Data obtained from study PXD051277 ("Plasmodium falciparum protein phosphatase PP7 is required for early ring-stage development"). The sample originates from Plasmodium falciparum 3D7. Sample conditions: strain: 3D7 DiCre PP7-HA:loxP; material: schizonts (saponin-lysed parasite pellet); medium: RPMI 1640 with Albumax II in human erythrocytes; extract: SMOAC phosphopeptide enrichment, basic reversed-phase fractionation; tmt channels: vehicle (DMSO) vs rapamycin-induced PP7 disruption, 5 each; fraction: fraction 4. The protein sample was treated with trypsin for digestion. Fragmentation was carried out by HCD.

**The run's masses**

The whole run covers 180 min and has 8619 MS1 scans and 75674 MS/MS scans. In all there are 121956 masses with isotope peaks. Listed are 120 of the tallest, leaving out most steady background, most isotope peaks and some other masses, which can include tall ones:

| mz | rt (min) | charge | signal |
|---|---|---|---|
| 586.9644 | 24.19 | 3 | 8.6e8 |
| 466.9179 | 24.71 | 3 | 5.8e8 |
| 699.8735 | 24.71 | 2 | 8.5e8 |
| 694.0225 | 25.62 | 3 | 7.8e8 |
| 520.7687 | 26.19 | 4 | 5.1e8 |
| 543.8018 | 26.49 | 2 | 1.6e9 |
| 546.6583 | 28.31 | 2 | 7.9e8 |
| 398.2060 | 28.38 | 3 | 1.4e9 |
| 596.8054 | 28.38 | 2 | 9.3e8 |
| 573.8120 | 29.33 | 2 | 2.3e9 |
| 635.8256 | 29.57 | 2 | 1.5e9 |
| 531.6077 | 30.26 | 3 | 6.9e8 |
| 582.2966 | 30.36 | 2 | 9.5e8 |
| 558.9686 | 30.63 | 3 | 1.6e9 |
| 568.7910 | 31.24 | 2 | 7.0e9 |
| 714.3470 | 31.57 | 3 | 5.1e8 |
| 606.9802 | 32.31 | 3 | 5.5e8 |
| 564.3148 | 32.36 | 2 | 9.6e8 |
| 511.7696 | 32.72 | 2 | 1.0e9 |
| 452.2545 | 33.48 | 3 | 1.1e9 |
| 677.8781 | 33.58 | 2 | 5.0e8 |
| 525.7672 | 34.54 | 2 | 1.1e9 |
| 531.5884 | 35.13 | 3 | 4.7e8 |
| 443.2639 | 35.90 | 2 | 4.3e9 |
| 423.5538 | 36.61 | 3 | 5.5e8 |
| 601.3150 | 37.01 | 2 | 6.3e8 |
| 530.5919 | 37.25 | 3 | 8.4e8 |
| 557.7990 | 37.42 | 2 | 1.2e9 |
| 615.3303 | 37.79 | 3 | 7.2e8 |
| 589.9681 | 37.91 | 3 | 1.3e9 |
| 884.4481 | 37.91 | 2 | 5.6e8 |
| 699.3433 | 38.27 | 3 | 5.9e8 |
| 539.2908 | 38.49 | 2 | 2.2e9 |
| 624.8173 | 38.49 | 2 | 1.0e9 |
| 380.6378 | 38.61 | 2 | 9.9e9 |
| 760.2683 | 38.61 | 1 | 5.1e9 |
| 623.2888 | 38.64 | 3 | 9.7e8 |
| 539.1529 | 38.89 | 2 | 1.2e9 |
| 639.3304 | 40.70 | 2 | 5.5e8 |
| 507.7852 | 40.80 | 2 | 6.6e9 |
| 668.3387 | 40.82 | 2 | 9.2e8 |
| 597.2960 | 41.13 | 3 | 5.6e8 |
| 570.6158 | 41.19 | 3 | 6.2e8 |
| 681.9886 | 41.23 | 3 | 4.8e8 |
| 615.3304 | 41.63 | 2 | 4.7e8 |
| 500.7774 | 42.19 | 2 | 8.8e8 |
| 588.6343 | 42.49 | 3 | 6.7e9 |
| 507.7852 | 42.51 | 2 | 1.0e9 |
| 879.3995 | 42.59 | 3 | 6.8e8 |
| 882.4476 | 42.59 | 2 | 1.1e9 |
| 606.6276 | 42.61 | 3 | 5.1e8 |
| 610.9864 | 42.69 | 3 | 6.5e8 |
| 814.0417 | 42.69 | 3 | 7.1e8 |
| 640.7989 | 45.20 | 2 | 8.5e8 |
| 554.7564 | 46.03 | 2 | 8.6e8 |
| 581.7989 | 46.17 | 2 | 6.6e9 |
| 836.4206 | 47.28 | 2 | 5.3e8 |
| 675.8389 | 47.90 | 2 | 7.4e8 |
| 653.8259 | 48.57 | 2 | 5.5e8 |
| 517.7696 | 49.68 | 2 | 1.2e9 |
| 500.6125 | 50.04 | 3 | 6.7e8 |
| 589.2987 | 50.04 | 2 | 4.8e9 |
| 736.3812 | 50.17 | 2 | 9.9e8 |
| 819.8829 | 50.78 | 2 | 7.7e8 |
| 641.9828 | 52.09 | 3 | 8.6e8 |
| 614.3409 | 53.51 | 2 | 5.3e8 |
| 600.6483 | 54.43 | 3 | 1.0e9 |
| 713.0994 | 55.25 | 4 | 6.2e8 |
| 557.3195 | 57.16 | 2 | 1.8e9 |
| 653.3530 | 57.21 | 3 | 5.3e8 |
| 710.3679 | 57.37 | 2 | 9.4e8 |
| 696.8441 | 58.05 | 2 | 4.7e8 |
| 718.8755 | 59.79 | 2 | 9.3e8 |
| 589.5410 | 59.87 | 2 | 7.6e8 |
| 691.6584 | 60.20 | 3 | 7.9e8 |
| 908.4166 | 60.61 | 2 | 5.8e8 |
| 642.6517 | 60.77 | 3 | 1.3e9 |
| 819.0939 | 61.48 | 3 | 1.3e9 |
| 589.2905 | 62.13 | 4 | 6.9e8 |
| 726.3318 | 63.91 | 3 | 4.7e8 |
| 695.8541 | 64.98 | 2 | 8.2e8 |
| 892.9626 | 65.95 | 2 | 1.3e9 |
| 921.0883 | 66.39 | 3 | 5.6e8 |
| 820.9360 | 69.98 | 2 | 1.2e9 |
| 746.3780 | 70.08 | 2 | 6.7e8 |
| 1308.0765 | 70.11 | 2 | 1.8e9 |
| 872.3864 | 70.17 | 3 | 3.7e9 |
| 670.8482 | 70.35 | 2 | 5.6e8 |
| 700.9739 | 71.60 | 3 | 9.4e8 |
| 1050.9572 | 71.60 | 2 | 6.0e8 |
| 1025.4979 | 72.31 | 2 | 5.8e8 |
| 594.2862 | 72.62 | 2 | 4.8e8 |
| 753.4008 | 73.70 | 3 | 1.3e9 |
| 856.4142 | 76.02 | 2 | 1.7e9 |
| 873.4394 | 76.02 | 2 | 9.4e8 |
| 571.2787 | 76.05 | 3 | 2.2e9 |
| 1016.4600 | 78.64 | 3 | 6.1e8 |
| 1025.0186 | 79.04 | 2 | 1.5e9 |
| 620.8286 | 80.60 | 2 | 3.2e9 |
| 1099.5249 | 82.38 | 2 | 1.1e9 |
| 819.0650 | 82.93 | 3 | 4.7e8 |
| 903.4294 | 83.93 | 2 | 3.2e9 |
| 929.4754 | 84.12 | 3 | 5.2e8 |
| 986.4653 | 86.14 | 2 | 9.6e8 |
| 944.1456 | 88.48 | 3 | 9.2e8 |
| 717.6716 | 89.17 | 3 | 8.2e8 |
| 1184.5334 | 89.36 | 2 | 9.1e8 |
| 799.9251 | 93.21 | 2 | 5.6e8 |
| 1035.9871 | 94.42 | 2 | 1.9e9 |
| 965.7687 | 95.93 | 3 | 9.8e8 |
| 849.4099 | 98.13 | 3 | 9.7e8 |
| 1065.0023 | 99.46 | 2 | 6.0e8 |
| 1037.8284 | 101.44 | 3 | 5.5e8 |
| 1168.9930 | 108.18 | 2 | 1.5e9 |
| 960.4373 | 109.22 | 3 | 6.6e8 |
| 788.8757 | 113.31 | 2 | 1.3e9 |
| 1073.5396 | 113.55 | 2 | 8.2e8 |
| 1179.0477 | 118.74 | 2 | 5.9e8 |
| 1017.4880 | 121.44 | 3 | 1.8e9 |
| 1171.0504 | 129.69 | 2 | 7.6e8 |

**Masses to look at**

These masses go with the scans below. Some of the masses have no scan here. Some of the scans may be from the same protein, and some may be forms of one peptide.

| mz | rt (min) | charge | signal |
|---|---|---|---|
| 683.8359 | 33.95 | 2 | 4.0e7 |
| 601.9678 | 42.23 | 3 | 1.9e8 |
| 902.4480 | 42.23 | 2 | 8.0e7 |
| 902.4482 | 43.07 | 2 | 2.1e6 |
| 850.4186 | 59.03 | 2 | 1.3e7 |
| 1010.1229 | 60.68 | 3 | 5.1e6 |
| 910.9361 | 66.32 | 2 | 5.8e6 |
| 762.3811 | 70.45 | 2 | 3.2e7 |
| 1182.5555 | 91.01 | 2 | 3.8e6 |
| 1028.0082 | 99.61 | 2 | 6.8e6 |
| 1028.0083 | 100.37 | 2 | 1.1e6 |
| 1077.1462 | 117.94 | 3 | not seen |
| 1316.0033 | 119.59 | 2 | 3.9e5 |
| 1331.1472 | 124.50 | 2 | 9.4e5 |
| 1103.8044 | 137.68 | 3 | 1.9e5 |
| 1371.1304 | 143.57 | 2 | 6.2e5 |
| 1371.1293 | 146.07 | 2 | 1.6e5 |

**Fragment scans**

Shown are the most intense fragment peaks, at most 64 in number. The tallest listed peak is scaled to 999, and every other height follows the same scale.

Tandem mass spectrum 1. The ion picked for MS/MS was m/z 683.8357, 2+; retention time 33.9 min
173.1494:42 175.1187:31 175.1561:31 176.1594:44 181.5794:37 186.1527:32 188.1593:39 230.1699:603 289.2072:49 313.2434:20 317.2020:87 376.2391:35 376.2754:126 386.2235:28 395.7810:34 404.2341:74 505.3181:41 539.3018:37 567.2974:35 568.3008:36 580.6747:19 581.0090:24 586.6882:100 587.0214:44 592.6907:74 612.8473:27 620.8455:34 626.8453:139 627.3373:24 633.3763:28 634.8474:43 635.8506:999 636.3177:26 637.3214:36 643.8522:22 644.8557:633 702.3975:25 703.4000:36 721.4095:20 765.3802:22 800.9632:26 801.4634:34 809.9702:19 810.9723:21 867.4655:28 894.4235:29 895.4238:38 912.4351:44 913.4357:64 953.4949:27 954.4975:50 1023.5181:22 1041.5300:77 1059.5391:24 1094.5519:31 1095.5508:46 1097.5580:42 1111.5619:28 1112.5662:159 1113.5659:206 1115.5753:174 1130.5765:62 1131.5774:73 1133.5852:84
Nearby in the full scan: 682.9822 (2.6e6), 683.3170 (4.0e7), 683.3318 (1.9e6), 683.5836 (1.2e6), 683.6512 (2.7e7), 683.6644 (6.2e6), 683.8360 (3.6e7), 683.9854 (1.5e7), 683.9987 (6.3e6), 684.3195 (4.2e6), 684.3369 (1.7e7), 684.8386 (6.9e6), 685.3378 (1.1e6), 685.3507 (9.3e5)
What each peak is: intact tag 230.17 | a1 289.21 | b1 317.20 | a2 376.24 | y1 376.28 | b2-H2O 386.22 | b2 404.23 | y2 505.32 | a3 539.30 | b3 567.30 | y3 633.38 | parent-H3PO4++ 634.85 | b4-H3PO4 636.32 | y4-H3PO4 702.40
Plausible peptides:
* [+229.1629]-SSYS[+79.9663]QEK[+229.1629]	highly likely
Source protein: Uncharacterized protein (PF3D7_0813000, A0A5K1K7Z9)

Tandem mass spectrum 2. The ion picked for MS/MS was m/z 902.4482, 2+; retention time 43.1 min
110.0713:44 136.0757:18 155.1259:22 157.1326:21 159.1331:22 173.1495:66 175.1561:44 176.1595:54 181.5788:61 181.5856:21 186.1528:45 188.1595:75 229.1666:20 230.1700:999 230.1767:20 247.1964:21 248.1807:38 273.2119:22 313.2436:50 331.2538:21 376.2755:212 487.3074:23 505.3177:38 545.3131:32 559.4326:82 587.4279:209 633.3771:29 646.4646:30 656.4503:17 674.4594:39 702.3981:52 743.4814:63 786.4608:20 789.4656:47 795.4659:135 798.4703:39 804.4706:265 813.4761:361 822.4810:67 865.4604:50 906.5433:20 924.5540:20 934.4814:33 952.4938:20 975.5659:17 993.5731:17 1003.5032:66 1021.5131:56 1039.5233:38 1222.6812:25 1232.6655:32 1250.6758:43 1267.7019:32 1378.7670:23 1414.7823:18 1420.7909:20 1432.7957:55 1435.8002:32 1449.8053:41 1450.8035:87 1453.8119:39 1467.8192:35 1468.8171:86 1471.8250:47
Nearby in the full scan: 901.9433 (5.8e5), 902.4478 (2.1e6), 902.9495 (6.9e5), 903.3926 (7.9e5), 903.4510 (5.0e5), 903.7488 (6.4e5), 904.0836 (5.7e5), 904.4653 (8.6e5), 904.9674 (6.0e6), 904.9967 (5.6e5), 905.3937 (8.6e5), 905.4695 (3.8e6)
Against scan 1, this peptide measures about 437.23 Da heavier. Shared peaks include that scan's y1, y2 and y3.
What each peak is: immonium Y 136.08 | intact tag 230.17 | y1 376.28 | y2-H2O 487.31 | y2 505.32 | a1 559.43 | b1 587.43 | y3 633.38 | a2 646.46 | b2-H2O 656.45 | b2 674.46 | y4-H3PO4 702.40 | b3-H3PO4 743.48 | y5-H3PO4 865.46 | b4-H3PO4 906.54
Plausible peptides:
* [+229.1629]-K[+229.1629]SS[+79.9663]YS[+79.9663]QEK[+229.1629]	about even
* [+229.1629]-K[+229.1629]S[+79.9663]SYS[+79.9663]QEK[+229.1629]	about even
Source protein: Uncharacterized protein (PF3D7_0813000, A0A5K1K7Z9)

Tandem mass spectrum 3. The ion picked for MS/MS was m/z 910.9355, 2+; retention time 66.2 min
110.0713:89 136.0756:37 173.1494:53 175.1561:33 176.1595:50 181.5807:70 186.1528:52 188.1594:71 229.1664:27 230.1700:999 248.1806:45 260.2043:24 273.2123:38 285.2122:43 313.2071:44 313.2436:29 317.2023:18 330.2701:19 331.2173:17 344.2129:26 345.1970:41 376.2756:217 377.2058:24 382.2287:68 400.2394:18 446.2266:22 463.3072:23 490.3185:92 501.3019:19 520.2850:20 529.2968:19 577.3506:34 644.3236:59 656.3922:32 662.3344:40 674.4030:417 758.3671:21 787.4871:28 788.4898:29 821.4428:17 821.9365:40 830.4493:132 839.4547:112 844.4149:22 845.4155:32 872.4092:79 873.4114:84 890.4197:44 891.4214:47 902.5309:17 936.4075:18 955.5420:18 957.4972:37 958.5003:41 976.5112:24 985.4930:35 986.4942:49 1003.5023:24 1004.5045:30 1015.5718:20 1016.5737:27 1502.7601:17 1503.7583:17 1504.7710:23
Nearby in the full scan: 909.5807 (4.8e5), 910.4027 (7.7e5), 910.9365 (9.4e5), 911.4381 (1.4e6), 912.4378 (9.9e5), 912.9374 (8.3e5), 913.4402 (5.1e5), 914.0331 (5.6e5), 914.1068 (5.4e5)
What each peak is: intact tag 230.17 | y1 376.28 | b1 377.21 | b2-H3PO4 446.23 | y2 490.32 | y3 577.35 | y4-H2O 656.39 | y4 674.40 | y5 787.49 | y5 13C 788.49 | b6-H3PO4 936.41 | y7 1015.57
Plausible peptides:
* [+229.1629]-M[+15.9949]S[+79.9663]FDNNIPSNK[+229.1629]	almost certain
Source protein: Uncharacterized protein (PF3D7_0813000, A0A5K1K7Z9)

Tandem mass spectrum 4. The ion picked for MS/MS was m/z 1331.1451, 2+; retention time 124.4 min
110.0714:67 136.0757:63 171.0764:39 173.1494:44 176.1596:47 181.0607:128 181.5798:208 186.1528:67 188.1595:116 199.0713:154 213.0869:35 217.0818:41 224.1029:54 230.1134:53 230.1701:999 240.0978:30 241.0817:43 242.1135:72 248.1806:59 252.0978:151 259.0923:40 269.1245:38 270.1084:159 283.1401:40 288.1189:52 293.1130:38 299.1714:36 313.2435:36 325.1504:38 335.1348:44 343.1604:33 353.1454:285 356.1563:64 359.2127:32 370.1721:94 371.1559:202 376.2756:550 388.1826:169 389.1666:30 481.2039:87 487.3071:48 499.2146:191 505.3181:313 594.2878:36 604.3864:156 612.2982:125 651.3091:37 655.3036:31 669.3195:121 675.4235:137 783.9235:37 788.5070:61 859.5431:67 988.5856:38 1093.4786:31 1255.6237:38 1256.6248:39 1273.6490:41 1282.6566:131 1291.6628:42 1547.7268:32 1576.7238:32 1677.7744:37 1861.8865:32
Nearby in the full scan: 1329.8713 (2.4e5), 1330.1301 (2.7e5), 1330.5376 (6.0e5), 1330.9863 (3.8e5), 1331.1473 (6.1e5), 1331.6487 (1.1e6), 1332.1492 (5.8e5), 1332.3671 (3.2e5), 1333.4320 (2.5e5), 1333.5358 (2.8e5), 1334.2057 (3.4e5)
What each peak is: immonium Y 136.08 | b2-H2O 199.07 | b2 217.08 | int TQ 230.11 | intact tag 230.17 | int EE-H2O 241.08 | int EE 259.09 | b3-H2O 270.11 | b3 288.12 | int QLG 299.17 | b4-H2O 371.16 | y1 376.28 | int SATQ 388.18 | b4 389.17 | y2-H2O 487.31 | b5-H2O 499.21 | y2 505.32 | y3 604.39 | b6-H2O 612.30 | b7-H2O 669.32 | y4 675.42 | y5 788.51 | y6 859.54 | y7 988.59 | y13 1861.89
Plausible peptides:
* [+42.0106]-SSATQLGISEREY[+79.9663]EEALAVEK[+229.1629]	about even
* [+42.0106]-SSATQLGIS[+79.9663]EREYEEALAVEK[+229.1629]	about even
* [+42.0106]-SSAT[+79.9663]QLGISEREYEEALAVEK[+229.1629]	less likely
Source protein: Uncharacterized protein (PF3D7_0813000, A0A5K1K7Z9)

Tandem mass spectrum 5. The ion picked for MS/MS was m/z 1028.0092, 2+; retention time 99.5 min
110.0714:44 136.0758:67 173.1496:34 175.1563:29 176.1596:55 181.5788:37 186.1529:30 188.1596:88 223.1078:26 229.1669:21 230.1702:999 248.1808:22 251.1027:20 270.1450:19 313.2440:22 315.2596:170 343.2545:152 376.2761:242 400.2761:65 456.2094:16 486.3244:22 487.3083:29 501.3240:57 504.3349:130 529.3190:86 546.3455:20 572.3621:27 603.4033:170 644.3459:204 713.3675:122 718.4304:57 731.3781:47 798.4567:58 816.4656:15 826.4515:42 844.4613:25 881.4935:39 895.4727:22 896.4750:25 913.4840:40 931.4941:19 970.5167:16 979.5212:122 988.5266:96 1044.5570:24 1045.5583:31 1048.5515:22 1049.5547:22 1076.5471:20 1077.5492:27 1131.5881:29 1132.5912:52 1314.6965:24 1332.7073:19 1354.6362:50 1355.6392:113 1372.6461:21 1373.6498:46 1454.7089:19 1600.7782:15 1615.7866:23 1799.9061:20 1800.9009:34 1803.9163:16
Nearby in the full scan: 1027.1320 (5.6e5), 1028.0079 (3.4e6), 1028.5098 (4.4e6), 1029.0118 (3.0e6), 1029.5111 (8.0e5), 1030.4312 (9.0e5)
What each peak is: immonium Y 136.08 | intact tag 230.17 | a1 315.26 | b1 343.25 | y1 376.28 | b2 400.28 | y2-H2O 486.32 | y2-NH3 487.31 | a3 501.32 | y2 504.33 | b3 529.32 | y3 603.40 | b4 644.35 | b5-H2O 713.37 | y4 718.43 | b5 731.38 | a6 816.47 | b6-H2O 826.45 | b6 844.46 | y5 881.49 | b7-H3PO4 913.48 | y6 1044.56 | y6 13C 1045.56 | b8-H3PO4 1076.55 | b8-H3PO4 13C 1077.55 | b10-H3PO4 1354.64
Plausible peptides:
* [+229.1629]-IGEDSIS[+79.9663]YYDVQK[+229.1629]	highly likely
* [+229.1629]-IGEDS[+79.9663]ISYYDVQK[+229.1629]	less likely
Source protein: Uncharacterized protein (PF3D7_0813000, A0A5K1K7Z9)

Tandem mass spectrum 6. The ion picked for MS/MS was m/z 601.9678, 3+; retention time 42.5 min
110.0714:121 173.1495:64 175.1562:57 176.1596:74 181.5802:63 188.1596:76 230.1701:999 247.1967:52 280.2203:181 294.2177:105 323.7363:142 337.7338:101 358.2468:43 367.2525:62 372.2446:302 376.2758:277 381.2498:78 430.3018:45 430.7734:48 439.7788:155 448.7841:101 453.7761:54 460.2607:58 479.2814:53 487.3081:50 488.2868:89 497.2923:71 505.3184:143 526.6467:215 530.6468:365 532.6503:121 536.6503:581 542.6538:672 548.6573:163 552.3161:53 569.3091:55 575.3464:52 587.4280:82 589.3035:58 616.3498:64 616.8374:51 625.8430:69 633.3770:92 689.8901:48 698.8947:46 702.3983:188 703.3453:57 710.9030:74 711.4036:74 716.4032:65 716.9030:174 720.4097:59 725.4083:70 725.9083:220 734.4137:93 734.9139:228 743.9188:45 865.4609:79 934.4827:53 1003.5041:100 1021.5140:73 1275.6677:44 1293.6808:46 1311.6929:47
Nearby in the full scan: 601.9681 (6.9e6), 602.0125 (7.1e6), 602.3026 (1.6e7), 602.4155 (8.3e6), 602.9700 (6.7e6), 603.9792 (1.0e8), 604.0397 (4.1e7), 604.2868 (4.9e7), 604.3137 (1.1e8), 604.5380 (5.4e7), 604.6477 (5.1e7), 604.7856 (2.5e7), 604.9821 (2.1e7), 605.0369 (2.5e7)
Compared with scan 1, this peptide measures about 437.22 Da heavier. The peaks in common include that scan's y1, y2 and y3.
What each peak is: intact tag 230.17 | b1++ 294.22 | b2++ 337.73 | b3-H3PO4++ 372.24 | y1 376.28 | b4-H3PO4++ 453.78 | y2-H2O 487.31 | y2-NH3 488.29 | y2 505.32 | parent-H3PO4+++ 569.31 | b1 587.43 | y3-NH3 616.35 | y3 633.38 | y4-H3PO4 702.40 | y5-H3PO4 865.46
Plausible peptides:
* [+229.1629]-K[+229.1629]SS[+79.9663]YS[+79.9663]QEK[+229.1629]	highly likely
Source protein: Uncharacterized protein (PF3D7_0813000, A0A5K1K7Z9)

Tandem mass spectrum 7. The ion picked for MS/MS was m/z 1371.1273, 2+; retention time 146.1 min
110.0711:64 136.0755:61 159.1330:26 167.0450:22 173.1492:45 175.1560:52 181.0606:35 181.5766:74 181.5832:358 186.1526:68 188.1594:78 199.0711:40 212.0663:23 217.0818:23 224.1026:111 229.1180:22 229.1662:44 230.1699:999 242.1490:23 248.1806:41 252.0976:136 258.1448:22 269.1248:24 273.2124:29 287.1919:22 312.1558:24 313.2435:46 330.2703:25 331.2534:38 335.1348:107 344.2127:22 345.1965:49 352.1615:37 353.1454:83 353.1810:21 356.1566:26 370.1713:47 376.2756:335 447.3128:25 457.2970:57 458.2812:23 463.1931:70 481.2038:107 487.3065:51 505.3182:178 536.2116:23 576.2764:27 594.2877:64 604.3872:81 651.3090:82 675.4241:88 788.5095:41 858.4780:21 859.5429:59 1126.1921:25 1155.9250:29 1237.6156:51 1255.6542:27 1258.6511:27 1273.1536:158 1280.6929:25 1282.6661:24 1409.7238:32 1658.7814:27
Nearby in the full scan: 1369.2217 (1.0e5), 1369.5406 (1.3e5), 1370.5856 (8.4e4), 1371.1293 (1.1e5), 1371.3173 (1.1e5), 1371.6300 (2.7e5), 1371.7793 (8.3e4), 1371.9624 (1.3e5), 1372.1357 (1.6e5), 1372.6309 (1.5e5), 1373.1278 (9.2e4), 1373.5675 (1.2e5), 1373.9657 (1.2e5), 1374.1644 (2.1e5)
What each peak is: immonium Y 136.08 | b2-H3PO4 199.07 | intact tag 230.17 | y1 376.28 | y2-H2O 487.31 | y2 505.32 | y3 604.39 | y4 675.42 | y5 788.51 | y6 859.54 | y9 1280.69 | y10 1409.72
Plausible peptides:
* [+42.0106]-S[+79.9663]SATQLGIS[+79.9663]EREYEEALAVEK[+229.1629]	less likely
* [+42.0106]-SSAT[+79.9663]QLGIS[+79.9663]EREYEEALAVEK[+229.1629]	less likely
* [+42.0106]-S[+79.9663]SAT[+79.9663]QLGISEREYEEALAVEK[+229.1629]	less likely
* [+42.0106]-SS[+79.9663]ATQLGIS[+79.9663]EREYEEALAVEK[+229.1629]	less likely
Source protein: Uncharacterized protein (PF3D7_0813000, A0A5K1K7Z9)

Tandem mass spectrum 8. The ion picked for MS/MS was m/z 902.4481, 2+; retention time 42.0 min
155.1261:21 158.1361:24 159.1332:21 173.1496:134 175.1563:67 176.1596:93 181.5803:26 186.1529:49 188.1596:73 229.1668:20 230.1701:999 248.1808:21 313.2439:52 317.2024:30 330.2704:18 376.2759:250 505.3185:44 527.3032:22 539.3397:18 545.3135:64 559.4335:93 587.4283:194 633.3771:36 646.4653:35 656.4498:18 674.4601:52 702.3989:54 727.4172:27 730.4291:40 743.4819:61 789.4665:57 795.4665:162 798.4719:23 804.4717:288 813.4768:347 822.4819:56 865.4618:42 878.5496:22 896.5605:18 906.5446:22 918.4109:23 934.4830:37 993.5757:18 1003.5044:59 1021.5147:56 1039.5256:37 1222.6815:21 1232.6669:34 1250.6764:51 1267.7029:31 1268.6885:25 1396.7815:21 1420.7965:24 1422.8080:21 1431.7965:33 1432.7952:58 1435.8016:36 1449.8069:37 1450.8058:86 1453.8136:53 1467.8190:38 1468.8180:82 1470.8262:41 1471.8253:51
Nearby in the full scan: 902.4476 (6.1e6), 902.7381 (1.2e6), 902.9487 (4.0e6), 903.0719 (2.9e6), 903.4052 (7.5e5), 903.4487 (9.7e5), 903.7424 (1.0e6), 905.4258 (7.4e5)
Same neutral mass as scan 6, in a different charge state. The peaks in common include scan 6's b1, y1, y2 and y3.
What each peak is: intact tag 230.17 | y1 376.28 | y2 505.32 | a1 559.43 | b1 587.43 | y3 633.38 | a2 646.47 | b2-H2O 656.45 | b2 674.46 | y4-H3PO4 702.40 | b3-H3PO4 743.48 | y5-H3PO4 865.46 | b4-H3PO4 906.54
Plausible peptides:
* [+229.1629]-K[+229.1629]SS[+79.9663]YS[+79.9663]QEK[+229.1629]	highly likely
Source protein: Uncharacterized protein (PF3D7_0813000, A0A5K1K7Z9)

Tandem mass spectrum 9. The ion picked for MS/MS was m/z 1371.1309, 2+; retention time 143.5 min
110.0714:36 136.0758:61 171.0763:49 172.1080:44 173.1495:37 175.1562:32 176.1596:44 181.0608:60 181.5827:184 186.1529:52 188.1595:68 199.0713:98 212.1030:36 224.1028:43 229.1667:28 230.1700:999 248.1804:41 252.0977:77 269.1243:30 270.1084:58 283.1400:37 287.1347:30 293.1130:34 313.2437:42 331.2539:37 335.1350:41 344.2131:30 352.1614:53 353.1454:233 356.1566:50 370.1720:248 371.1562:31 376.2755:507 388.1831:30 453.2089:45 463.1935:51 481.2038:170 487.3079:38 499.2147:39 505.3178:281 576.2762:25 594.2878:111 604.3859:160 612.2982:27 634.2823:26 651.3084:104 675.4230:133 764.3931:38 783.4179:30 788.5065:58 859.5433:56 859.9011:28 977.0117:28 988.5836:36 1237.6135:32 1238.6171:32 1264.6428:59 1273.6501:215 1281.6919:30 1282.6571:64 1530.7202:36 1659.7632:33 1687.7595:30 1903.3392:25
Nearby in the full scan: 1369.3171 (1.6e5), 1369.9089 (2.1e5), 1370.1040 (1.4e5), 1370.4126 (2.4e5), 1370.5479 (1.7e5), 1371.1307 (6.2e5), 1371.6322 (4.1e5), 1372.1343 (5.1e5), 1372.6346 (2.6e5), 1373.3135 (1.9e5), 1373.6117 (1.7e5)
What each peak is: immonium Y 136.08 | b2-H3PO4 199.07 | intact tag 230.17 | b3-H3PO4 270.11 | b4-H3PO4 371.16 | y1 376.28 | int SATQ 388.18 | y2-H2O 487.31 | b5-H3PO4 499.21 | y2 505.32 | y3 604.39 | b6-H3PO4 612.30 | y4 675.42 | y11++ 783.42 | y5 788.51 | y6 859.54 | y7 988.58
Plausible peptides:
* [+42.0106]-S[+79.9663]SATQLGIS[+79.9663]EREYEEALAVEK[+229.1629]	less likely
* [+42.0106]-SS[+79.9663]ATQLGIS[+79.9663]EREYEEALAVEK[+229.1629]	less likely
* [+42.0106]-SSAT[+79.9663]QLGIS[+79.9663]EREYEEALAVEK[+229.1629]	less likely
* [+42.0106]-S[+79.9663]SATQLGISEREY[+79.9663]EEALAVEK[+229.1629]	less likely
Source protein: Uncharacterized protein (PF3D7_0813000, A0A5K1K7Z9)

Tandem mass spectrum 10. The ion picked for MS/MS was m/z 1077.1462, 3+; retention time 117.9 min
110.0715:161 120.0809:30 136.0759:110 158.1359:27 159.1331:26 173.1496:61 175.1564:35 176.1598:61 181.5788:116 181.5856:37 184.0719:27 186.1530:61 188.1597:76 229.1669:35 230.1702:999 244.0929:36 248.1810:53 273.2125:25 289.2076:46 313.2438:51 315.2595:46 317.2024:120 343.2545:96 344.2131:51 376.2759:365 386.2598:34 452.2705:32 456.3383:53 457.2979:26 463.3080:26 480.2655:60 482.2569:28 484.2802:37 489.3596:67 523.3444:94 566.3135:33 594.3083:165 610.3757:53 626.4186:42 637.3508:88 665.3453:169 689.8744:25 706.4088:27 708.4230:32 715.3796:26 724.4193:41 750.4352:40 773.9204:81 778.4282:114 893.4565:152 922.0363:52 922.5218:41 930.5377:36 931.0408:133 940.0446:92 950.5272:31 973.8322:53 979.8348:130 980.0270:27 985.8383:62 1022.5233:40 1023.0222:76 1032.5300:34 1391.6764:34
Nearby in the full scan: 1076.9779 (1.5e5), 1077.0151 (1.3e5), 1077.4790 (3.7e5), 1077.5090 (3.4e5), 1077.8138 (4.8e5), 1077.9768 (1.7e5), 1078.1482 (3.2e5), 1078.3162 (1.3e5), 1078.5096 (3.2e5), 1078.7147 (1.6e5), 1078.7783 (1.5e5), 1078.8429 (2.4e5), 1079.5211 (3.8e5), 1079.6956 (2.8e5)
What each peak is: immonium F 120.08 | immonium Y 136.08 | intact tag 230.17 | a1 289.21 | b1 317.20 | y1 376.28 | a2 452.27 | b2 480.27 | y6++ 484.28 | y2 523.34 | a3 566.31 | b3 594.31 | y3 610.38 | a4 637.35 | b4 665.35 | y10-NH3++ 689.87 | y4-H2O 706.41 | y4 724.42 | a5 750.44 | b5 778.43 | y6-NH3 950.53
Plausible peptides:
* [+229.1629]-SYNALNS[+79.9663]LNS[+79.9663]DVS[+79.9663]NNSISRNSFK[+229.1629]	less likely
* [+229.1629]-SYNALNS[+79.9663]LNS[+79.9663]DVSNNS[+79.9663]ISRNSFK[+229.1629]	less likely
* [+229.1629]-SYNALNS[+79.9663]LNSDVS[+79.9663]NNS[+79.9663]ISRNSFK[+229.1629]	less likely
* [+229.1629]-SYNALNSLNS[+79.9663]DVS[+79.9663]NNS[+79.9663]ISRNSFK[+229.1629]	less likely
Source protein: Uncharacterized protein (PF3D7_0813000, A0A5K1K7Z9)

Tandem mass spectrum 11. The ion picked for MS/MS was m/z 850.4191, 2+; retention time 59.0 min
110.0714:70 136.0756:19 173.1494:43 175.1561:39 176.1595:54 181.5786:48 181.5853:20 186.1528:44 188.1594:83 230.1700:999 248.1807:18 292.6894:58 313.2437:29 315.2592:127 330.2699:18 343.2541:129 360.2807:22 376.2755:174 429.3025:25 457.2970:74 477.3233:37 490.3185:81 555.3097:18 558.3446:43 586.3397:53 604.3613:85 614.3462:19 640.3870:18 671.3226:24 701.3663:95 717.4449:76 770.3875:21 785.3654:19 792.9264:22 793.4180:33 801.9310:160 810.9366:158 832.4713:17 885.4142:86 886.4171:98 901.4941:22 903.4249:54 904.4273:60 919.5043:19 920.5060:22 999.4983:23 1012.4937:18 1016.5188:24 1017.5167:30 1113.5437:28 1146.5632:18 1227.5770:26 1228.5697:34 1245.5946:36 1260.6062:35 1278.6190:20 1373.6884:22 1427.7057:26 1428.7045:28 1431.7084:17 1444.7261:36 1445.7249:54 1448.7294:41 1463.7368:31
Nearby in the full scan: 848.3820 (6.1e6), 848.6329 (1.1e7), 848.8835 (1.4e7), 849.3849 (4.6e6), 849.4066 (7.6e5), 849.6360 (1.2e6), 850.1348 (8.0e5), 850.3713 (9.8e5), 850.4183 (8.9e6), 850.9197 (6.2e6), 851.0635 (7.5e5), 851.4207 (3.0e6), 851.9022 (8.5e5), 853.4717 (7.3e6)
What each peak is: intact tag 230.17 | a1 315.26 | b1 343.25 | y1 376.28 | a2 429.30 | b2 457.30 | y2 490.32 | a3 558.34 | b3 586.34 | y3 604.36 | b4 701.37 | y4 717.44 | b5-H3PO4 770.39 | y5 832.47 | b6-H3PO4 885.41 | b6-H3PO4 13C 886.42 | y6-H3PO4 901.49 | y7-H3PO4 1016.52 | y7-H3PO4 13C 1017.52
Plausible peptides:
* [+229.1629]-LNEDS[+79.9663]DINNK[+229.1629]	almost certain
Source protein: Uncharacterized protein (PF3D7_0813000, A0A5K1K7Z9)

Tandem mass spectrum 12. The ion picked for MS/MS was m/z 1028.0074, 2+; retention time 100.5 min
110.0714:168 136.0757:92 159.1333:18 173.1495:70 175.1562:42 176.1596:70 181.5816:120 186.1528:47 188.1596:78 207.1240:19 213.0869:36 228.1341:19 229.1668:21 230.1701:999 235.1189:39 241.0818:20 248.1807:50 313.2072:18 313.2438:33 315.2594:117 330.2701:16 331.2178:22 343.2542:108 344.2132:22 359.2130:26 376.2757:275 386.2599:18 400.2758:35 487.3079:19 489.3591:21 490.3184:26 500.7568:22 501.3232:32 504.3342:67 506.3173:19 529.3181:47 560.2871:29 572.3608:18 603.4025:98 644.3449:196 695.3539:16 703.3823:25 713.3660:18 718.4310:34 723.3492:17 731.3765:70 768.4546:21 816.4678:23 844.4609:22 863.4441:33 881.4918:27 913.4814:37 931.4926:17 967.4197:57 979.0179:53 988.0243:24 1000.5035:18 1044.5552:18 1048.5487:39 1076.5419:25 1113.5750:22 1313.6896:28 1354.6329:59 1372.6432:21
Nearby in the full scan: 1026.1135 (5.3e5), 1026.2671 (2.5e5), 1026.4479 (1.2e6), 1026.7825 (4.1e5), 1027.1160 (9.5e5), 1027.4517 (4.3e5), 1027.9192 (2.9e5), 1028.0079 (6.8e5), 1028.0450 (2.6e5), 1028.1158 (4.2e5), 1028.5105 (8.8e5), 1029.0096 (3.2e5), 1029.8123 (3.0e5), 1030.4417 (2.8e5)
The same precursor as scan 5. The peaks in common include scan 5's b5, b6, y1, y2, y3, y4, y5 and y6.
What each peak is: immonium Y 136.08 | intact tag 230.17 | a1 315.26 | b1 343.25 | y1 376.28 | b2 400.28 | y2-NH3 487.31 | a3 501.32 | y2 504.33 | b3 529.32 | y3 603.40 | b4 644.34 | a5 703.38 | b5-H2O 713.37 | y4 718.43 | b5 731.38 | a6 816.47 | b6 844.46 | y5 881.49 | b7-H3PO4 913.48 | parent-H3PO4++ 979.02 | y6 1044.56 | b8-H3PO4 1076.54 | y7-H3PO4 1113.58 | y9-H3PO4 1313.69 | b10-H3PO4 1354.63
Plausible peptides:
* [+229.1629]-IGEDSIS[+79.9663]YYDVQK[+229.1629]	almost certain
Source protein: Uncharacterized protein (PF3D7_0813000, A0A5K1K7Z9)

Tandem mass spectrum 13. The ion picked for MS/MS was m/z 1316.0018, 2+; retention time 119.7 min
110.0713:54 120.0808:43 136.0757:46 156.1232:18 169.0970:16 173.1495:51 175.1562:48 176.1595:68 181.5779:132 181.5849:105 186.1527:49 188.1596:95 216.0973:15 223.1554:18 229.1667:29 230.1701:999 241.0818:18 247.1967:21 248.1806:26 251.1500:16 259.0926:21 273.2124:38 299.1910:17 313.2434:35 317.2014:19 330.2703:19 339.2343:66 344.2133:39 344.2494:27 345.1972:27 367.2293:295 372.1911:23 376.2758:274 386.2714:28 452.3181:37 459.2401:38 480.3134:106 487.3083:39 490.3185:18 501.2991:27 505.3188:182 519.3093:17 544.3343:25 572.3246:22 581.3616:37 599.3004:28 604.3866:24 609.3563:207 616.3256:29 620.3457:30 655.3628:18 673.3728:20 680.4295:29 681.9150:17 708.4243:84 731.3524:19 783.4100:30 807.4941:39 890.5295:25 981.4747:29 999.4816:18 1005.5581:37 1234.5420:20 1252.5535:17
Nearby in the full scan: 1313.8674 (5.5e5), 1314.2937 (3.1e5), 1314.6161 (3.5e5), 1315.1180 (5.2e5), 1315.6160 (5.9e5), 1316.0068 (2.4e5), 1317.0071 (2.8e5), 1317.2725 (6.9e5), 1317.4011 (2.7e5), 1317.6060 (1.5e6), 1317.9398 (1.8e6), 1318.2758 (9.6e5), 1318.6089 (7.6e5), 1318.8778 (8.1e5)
What each peak is: immonium H 110.07 | immonium Y 136.08 | intact tag 230.17 | a1 339.23 | b1 367.23 | y1 376.28 | a2 452.32 | b2 480.31 | y2-H2O 487.31 | y2 505.32 | a3 581.36 | b3 609.36 | y3 620.35 | a4 680.43 | b4 708.42 | y4 783.41 | b5 807.49 | b6-H3PO4 890.53 | y6-H3PO4 981.47 | b7-H3PO4 1005.56
Plausible peptides:
* [+229.1629]-HIEVVT[+79.9663]DS[+79.9663]S[+79.9663]DS[+79.9663]EYDEK[+229.1629]	highly likely
Source protein: Uncharacterized protein (PF3D7_0813000, A0A5K1K7Z9)

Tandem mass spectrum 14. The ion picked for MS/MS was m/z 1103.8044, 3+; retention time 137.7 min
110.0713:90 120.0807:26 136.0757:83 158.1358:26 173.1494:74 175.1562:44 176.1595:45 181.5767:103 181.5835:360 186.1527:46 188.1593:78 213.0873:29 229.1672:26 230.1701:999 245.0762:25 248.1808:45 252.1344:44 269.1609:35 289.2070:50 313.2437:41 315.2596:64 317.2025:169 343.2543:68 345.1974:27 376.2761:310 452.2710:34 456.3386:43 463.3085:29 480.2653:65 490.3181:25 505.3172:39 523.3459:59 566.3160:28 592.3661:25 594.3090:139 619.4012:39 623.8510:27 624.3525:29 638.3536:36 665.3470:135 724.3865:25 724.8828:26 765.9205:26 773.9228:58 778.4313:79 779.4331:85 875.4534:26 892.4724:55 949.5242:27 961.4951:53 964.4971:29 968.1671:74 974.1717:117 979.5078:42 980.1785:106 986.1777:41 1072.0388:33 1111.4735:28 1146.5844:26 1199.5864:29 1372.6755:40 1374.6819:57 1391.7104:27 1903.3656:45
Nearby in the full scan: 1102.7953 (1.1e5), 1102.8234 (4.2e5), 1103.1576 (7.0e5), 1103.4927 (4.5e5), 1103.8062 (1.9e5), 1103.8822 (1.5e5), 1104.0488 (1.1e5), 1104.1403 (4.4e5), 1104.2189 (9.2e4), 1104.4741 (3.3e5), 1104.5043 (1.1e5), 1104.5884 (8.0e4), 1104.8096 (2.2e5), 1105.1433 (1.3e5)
What each peak is: immonium F 120.08 | immonium Y 136.08 | intact tag 230.17 | a1 289.21 | b1 317.20 | y1 376.28 | a2 452.27 | b2 480.27 | y2 523.35 | a3 566.32 | y3-H3PO4 592.37 | b3 594.31 | b4 665.35 | b5 778.43 | b6-NH3 875.45 | b6 892.47 | b7-H2O 961.50 | b7 979.51
Plausible peptides:
* [+229.1629]-SYNALNSLNS[+79.9663]DVS[+79.9663]NNSIS[+79.9663]RNS[+79.9663]FK[+229.1629]	less likely
* [+229.1629]-SYNALNSLNS[+79.9663]DVSNNS[+79.9663]IS[+79.9663]RNS[+79.9663]FK[+229.1629]	less likely
* [+229.1629]-SYNALNSLNS[+79.9663]DVS[+79.9663]NNS[+79.9663]ISRNS[+79.9663]FK[+229.1629]	less likely
* [+229.1629]-SYNALNSLNSDVS[+79.9663]NNS[+79.9663]IS[+79.9663]RNS[+79.9663]FK[+229.1629]	less likely
Source protein: Uncharacterized protein (PF3D7_0813000, A0A5K1K7Z9), if the peptide is right

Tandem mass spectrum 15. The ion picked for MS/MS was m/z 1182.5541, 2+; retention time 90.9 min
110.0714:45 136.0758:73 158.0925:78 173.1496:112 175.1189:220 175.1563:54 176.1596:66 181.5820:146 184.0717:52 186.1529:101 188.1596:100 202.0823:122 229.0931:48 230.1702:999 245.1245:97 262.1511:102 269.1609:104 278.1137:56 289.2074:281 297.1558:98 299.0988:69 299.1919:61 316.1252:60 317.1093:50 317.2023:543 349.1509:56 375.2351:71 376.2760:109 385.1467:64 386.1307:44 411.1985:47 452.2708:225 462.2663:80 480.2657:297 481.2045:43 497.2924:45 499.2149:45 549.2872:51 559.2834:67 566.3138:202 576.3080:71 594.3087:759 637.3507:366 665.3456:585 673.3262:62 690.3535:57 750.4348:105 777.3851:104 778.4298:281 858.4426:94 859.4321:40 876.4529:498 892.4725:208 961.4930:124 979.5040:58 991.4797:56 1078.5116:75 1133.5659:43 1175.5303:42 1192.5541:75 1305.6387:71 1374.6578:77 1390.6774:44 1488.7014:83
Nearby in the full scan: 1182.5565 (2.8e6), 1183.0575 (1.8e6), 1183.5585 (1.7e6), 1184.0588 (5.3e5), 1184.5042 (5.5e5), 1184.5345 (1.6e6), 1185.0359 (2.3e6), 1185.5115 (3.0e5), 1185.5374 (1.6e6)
What each peak is: immonium Y 136.08 | y1-NH3 158.09 | y1 175.12 | int NS-H2O 184.07 | int NS 202.08 | int NN 229.09 | intact tag 230.17 | y2-NH3 245.12 | y2 262.15 | int YN 278.11 | a1 289.21 | int NSD-H2O 299.10 | int SNN 316.13 | int NSD 317.11 | b1 317.20 | int YNA 349.15 | y3 375.24 | a2 452.27 | y4 462.27 | b2 480.27 | y5-NH3 559.28 | a3 566.31 | y5 576.31 | b3 594.31 | a4 637.35 | b4 665.35 | y6-NH3 673.33 | y6 690.35 | a5 750.43 | y7 777.39 | b5 778.43 | y8-H2O 858.44 | y8-NH3 859.43 | y8 876.45 | b6 892.47 | b7-H3PO4 961.49 | y9 991.48 | y10 1078.51 | parent-H3PO4++ 1133.57 | y11-NH3 1175.53 | y11 1192.55 | y12 1305.64 | y13-H3PO4 1374.66 | b11-H3PO4 1390.68 | y14-H3PO4 1488.70
Plausible peptides:
* [+229.1629]-SYNALNS[+79.9663]LNSDVSNNSISR	almost certain
Source protein: Uncharacterized protein (PF3D7_0813000, A0A5K1K7Z9)

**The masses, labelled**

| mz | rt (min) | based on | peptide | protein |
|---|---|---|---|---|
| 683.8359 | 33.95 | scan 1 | [+229.1629]-SSYS[+79.9663]QEK[+229.1629] | Uncharacterized protein (A0A5K1K7Z9) |
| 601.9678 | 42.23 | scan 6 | [+229.1629]-K[+229.1629]SS[+79.9663]YS[+79.9663]QEK[+229.1629] | Uncharacterized protein (A0A5K1K7Z9) |
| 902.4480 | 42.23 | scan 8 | [+229.1629]-K[+229.1629]SS[+79.9663]YS[+79.9663]QEK[+229.1629] | Uncharacterized protein (A0A5K1K7Z9) |
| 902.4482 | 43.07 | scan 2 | [+229.1629]-K[+229.1629]SS[+79.9663]YS[+79.9663]QEK[+229.1629] (site uncertain) | Uncharacterized protein (A0A5K1K7Z9) |
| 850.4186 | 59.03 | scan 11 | [+229.1629]-LNEDS[+79.9663]DINNK[+229.1629] | Uncharacterized protein (A0A5K1K7Z9) |
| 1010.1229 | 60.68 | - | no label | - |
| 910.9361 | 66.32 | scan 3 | [+229.1629]-M[+15.9949]S[+79.9663]FDNNIPSNK[+229.1629] | Uncharacterized protein (A0A5K1K7Z9) |
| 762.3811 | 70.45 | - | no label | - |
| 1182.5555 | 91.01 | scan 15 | [+229.1629]-SYNALNS[+79.9663]LNSDVSNNSISR | Uncharacterized protein (A0A5K1K7Z9) |
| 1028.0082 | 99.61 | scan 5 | [+229.1629]-IGEDSIS[+79.9663]YYDVQK[+229.1629] (site uncertain) | Uncharacterized protein (A0A5K1K7Z9) |
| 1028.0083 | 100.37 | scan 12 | [+229.1629]-IGEDSIS[+79.9663]YYDVQK[+229.1629] | Uncharacterized protein (A0A5K1K7Z9) |
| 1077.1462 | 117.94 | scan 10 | [+229.1629]-SYNALNS[+79.9663]LNS[+79.9663]DVS[+79.9663]NNSISRNSFK[+229.1629] (site uncertain) | Uncharacterized protein (A0A5K1K7Z9) |
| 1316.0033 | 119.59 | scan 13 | [+229.1629]-HIEVVT[+79.9663]DS[+79.9663]S[+79.9663]DS[+79.9663]EYDEK[+229.1629] | Uncharacterized protein (A0A5K1K7Z9) |
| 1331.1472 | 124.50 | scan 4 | [+42.0106]-SSATQLGISEREY[+79.9663]EEALAVEK[+229.1629] (site uncertain) | Uncharacterized protein (A0A5K1K7Z9) |
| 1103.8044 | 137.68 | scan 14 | [+229.1629]-SYNALNSLNS[+79.9663]DVS[+79.9663]NNSIS[+79.9663]RNS[+79.9663]FK[+229.1629] (only a guess) | Uncharacterized protein (A0A5K1K7Z9), if the peptide is right |
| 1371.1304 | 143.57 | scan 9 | [+42.0106]-S[+79.9663]SATQLGIS[+79.9663]EREYEEALAVEK[+229.1629] (site uncertain) | Uncharacterized protein (A0A5K1K7Z9) |
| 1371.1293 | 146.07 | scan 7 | [+42.0106]-S[+79.9663]SATQLGIS[+79.9663]EREYEEALAVEK[+229.1629] (site uncertain) | Uncharacterized protein (A0A5K1K7Z9) |

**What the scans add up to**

- Scans 1, 2, 3, 4, 5, 6, 7, 8, 9, 10, 11, 12, 13 and 15: 9 peptides of Uncharacterized protein (PF3D7_0813000, A0A5K1K7Z9). These scans cover residues 2-22, 65-77, 108-115, 129-144, 334-343, 468-478 and 564-586 of its 599 residues. Scan 14 may belong here too.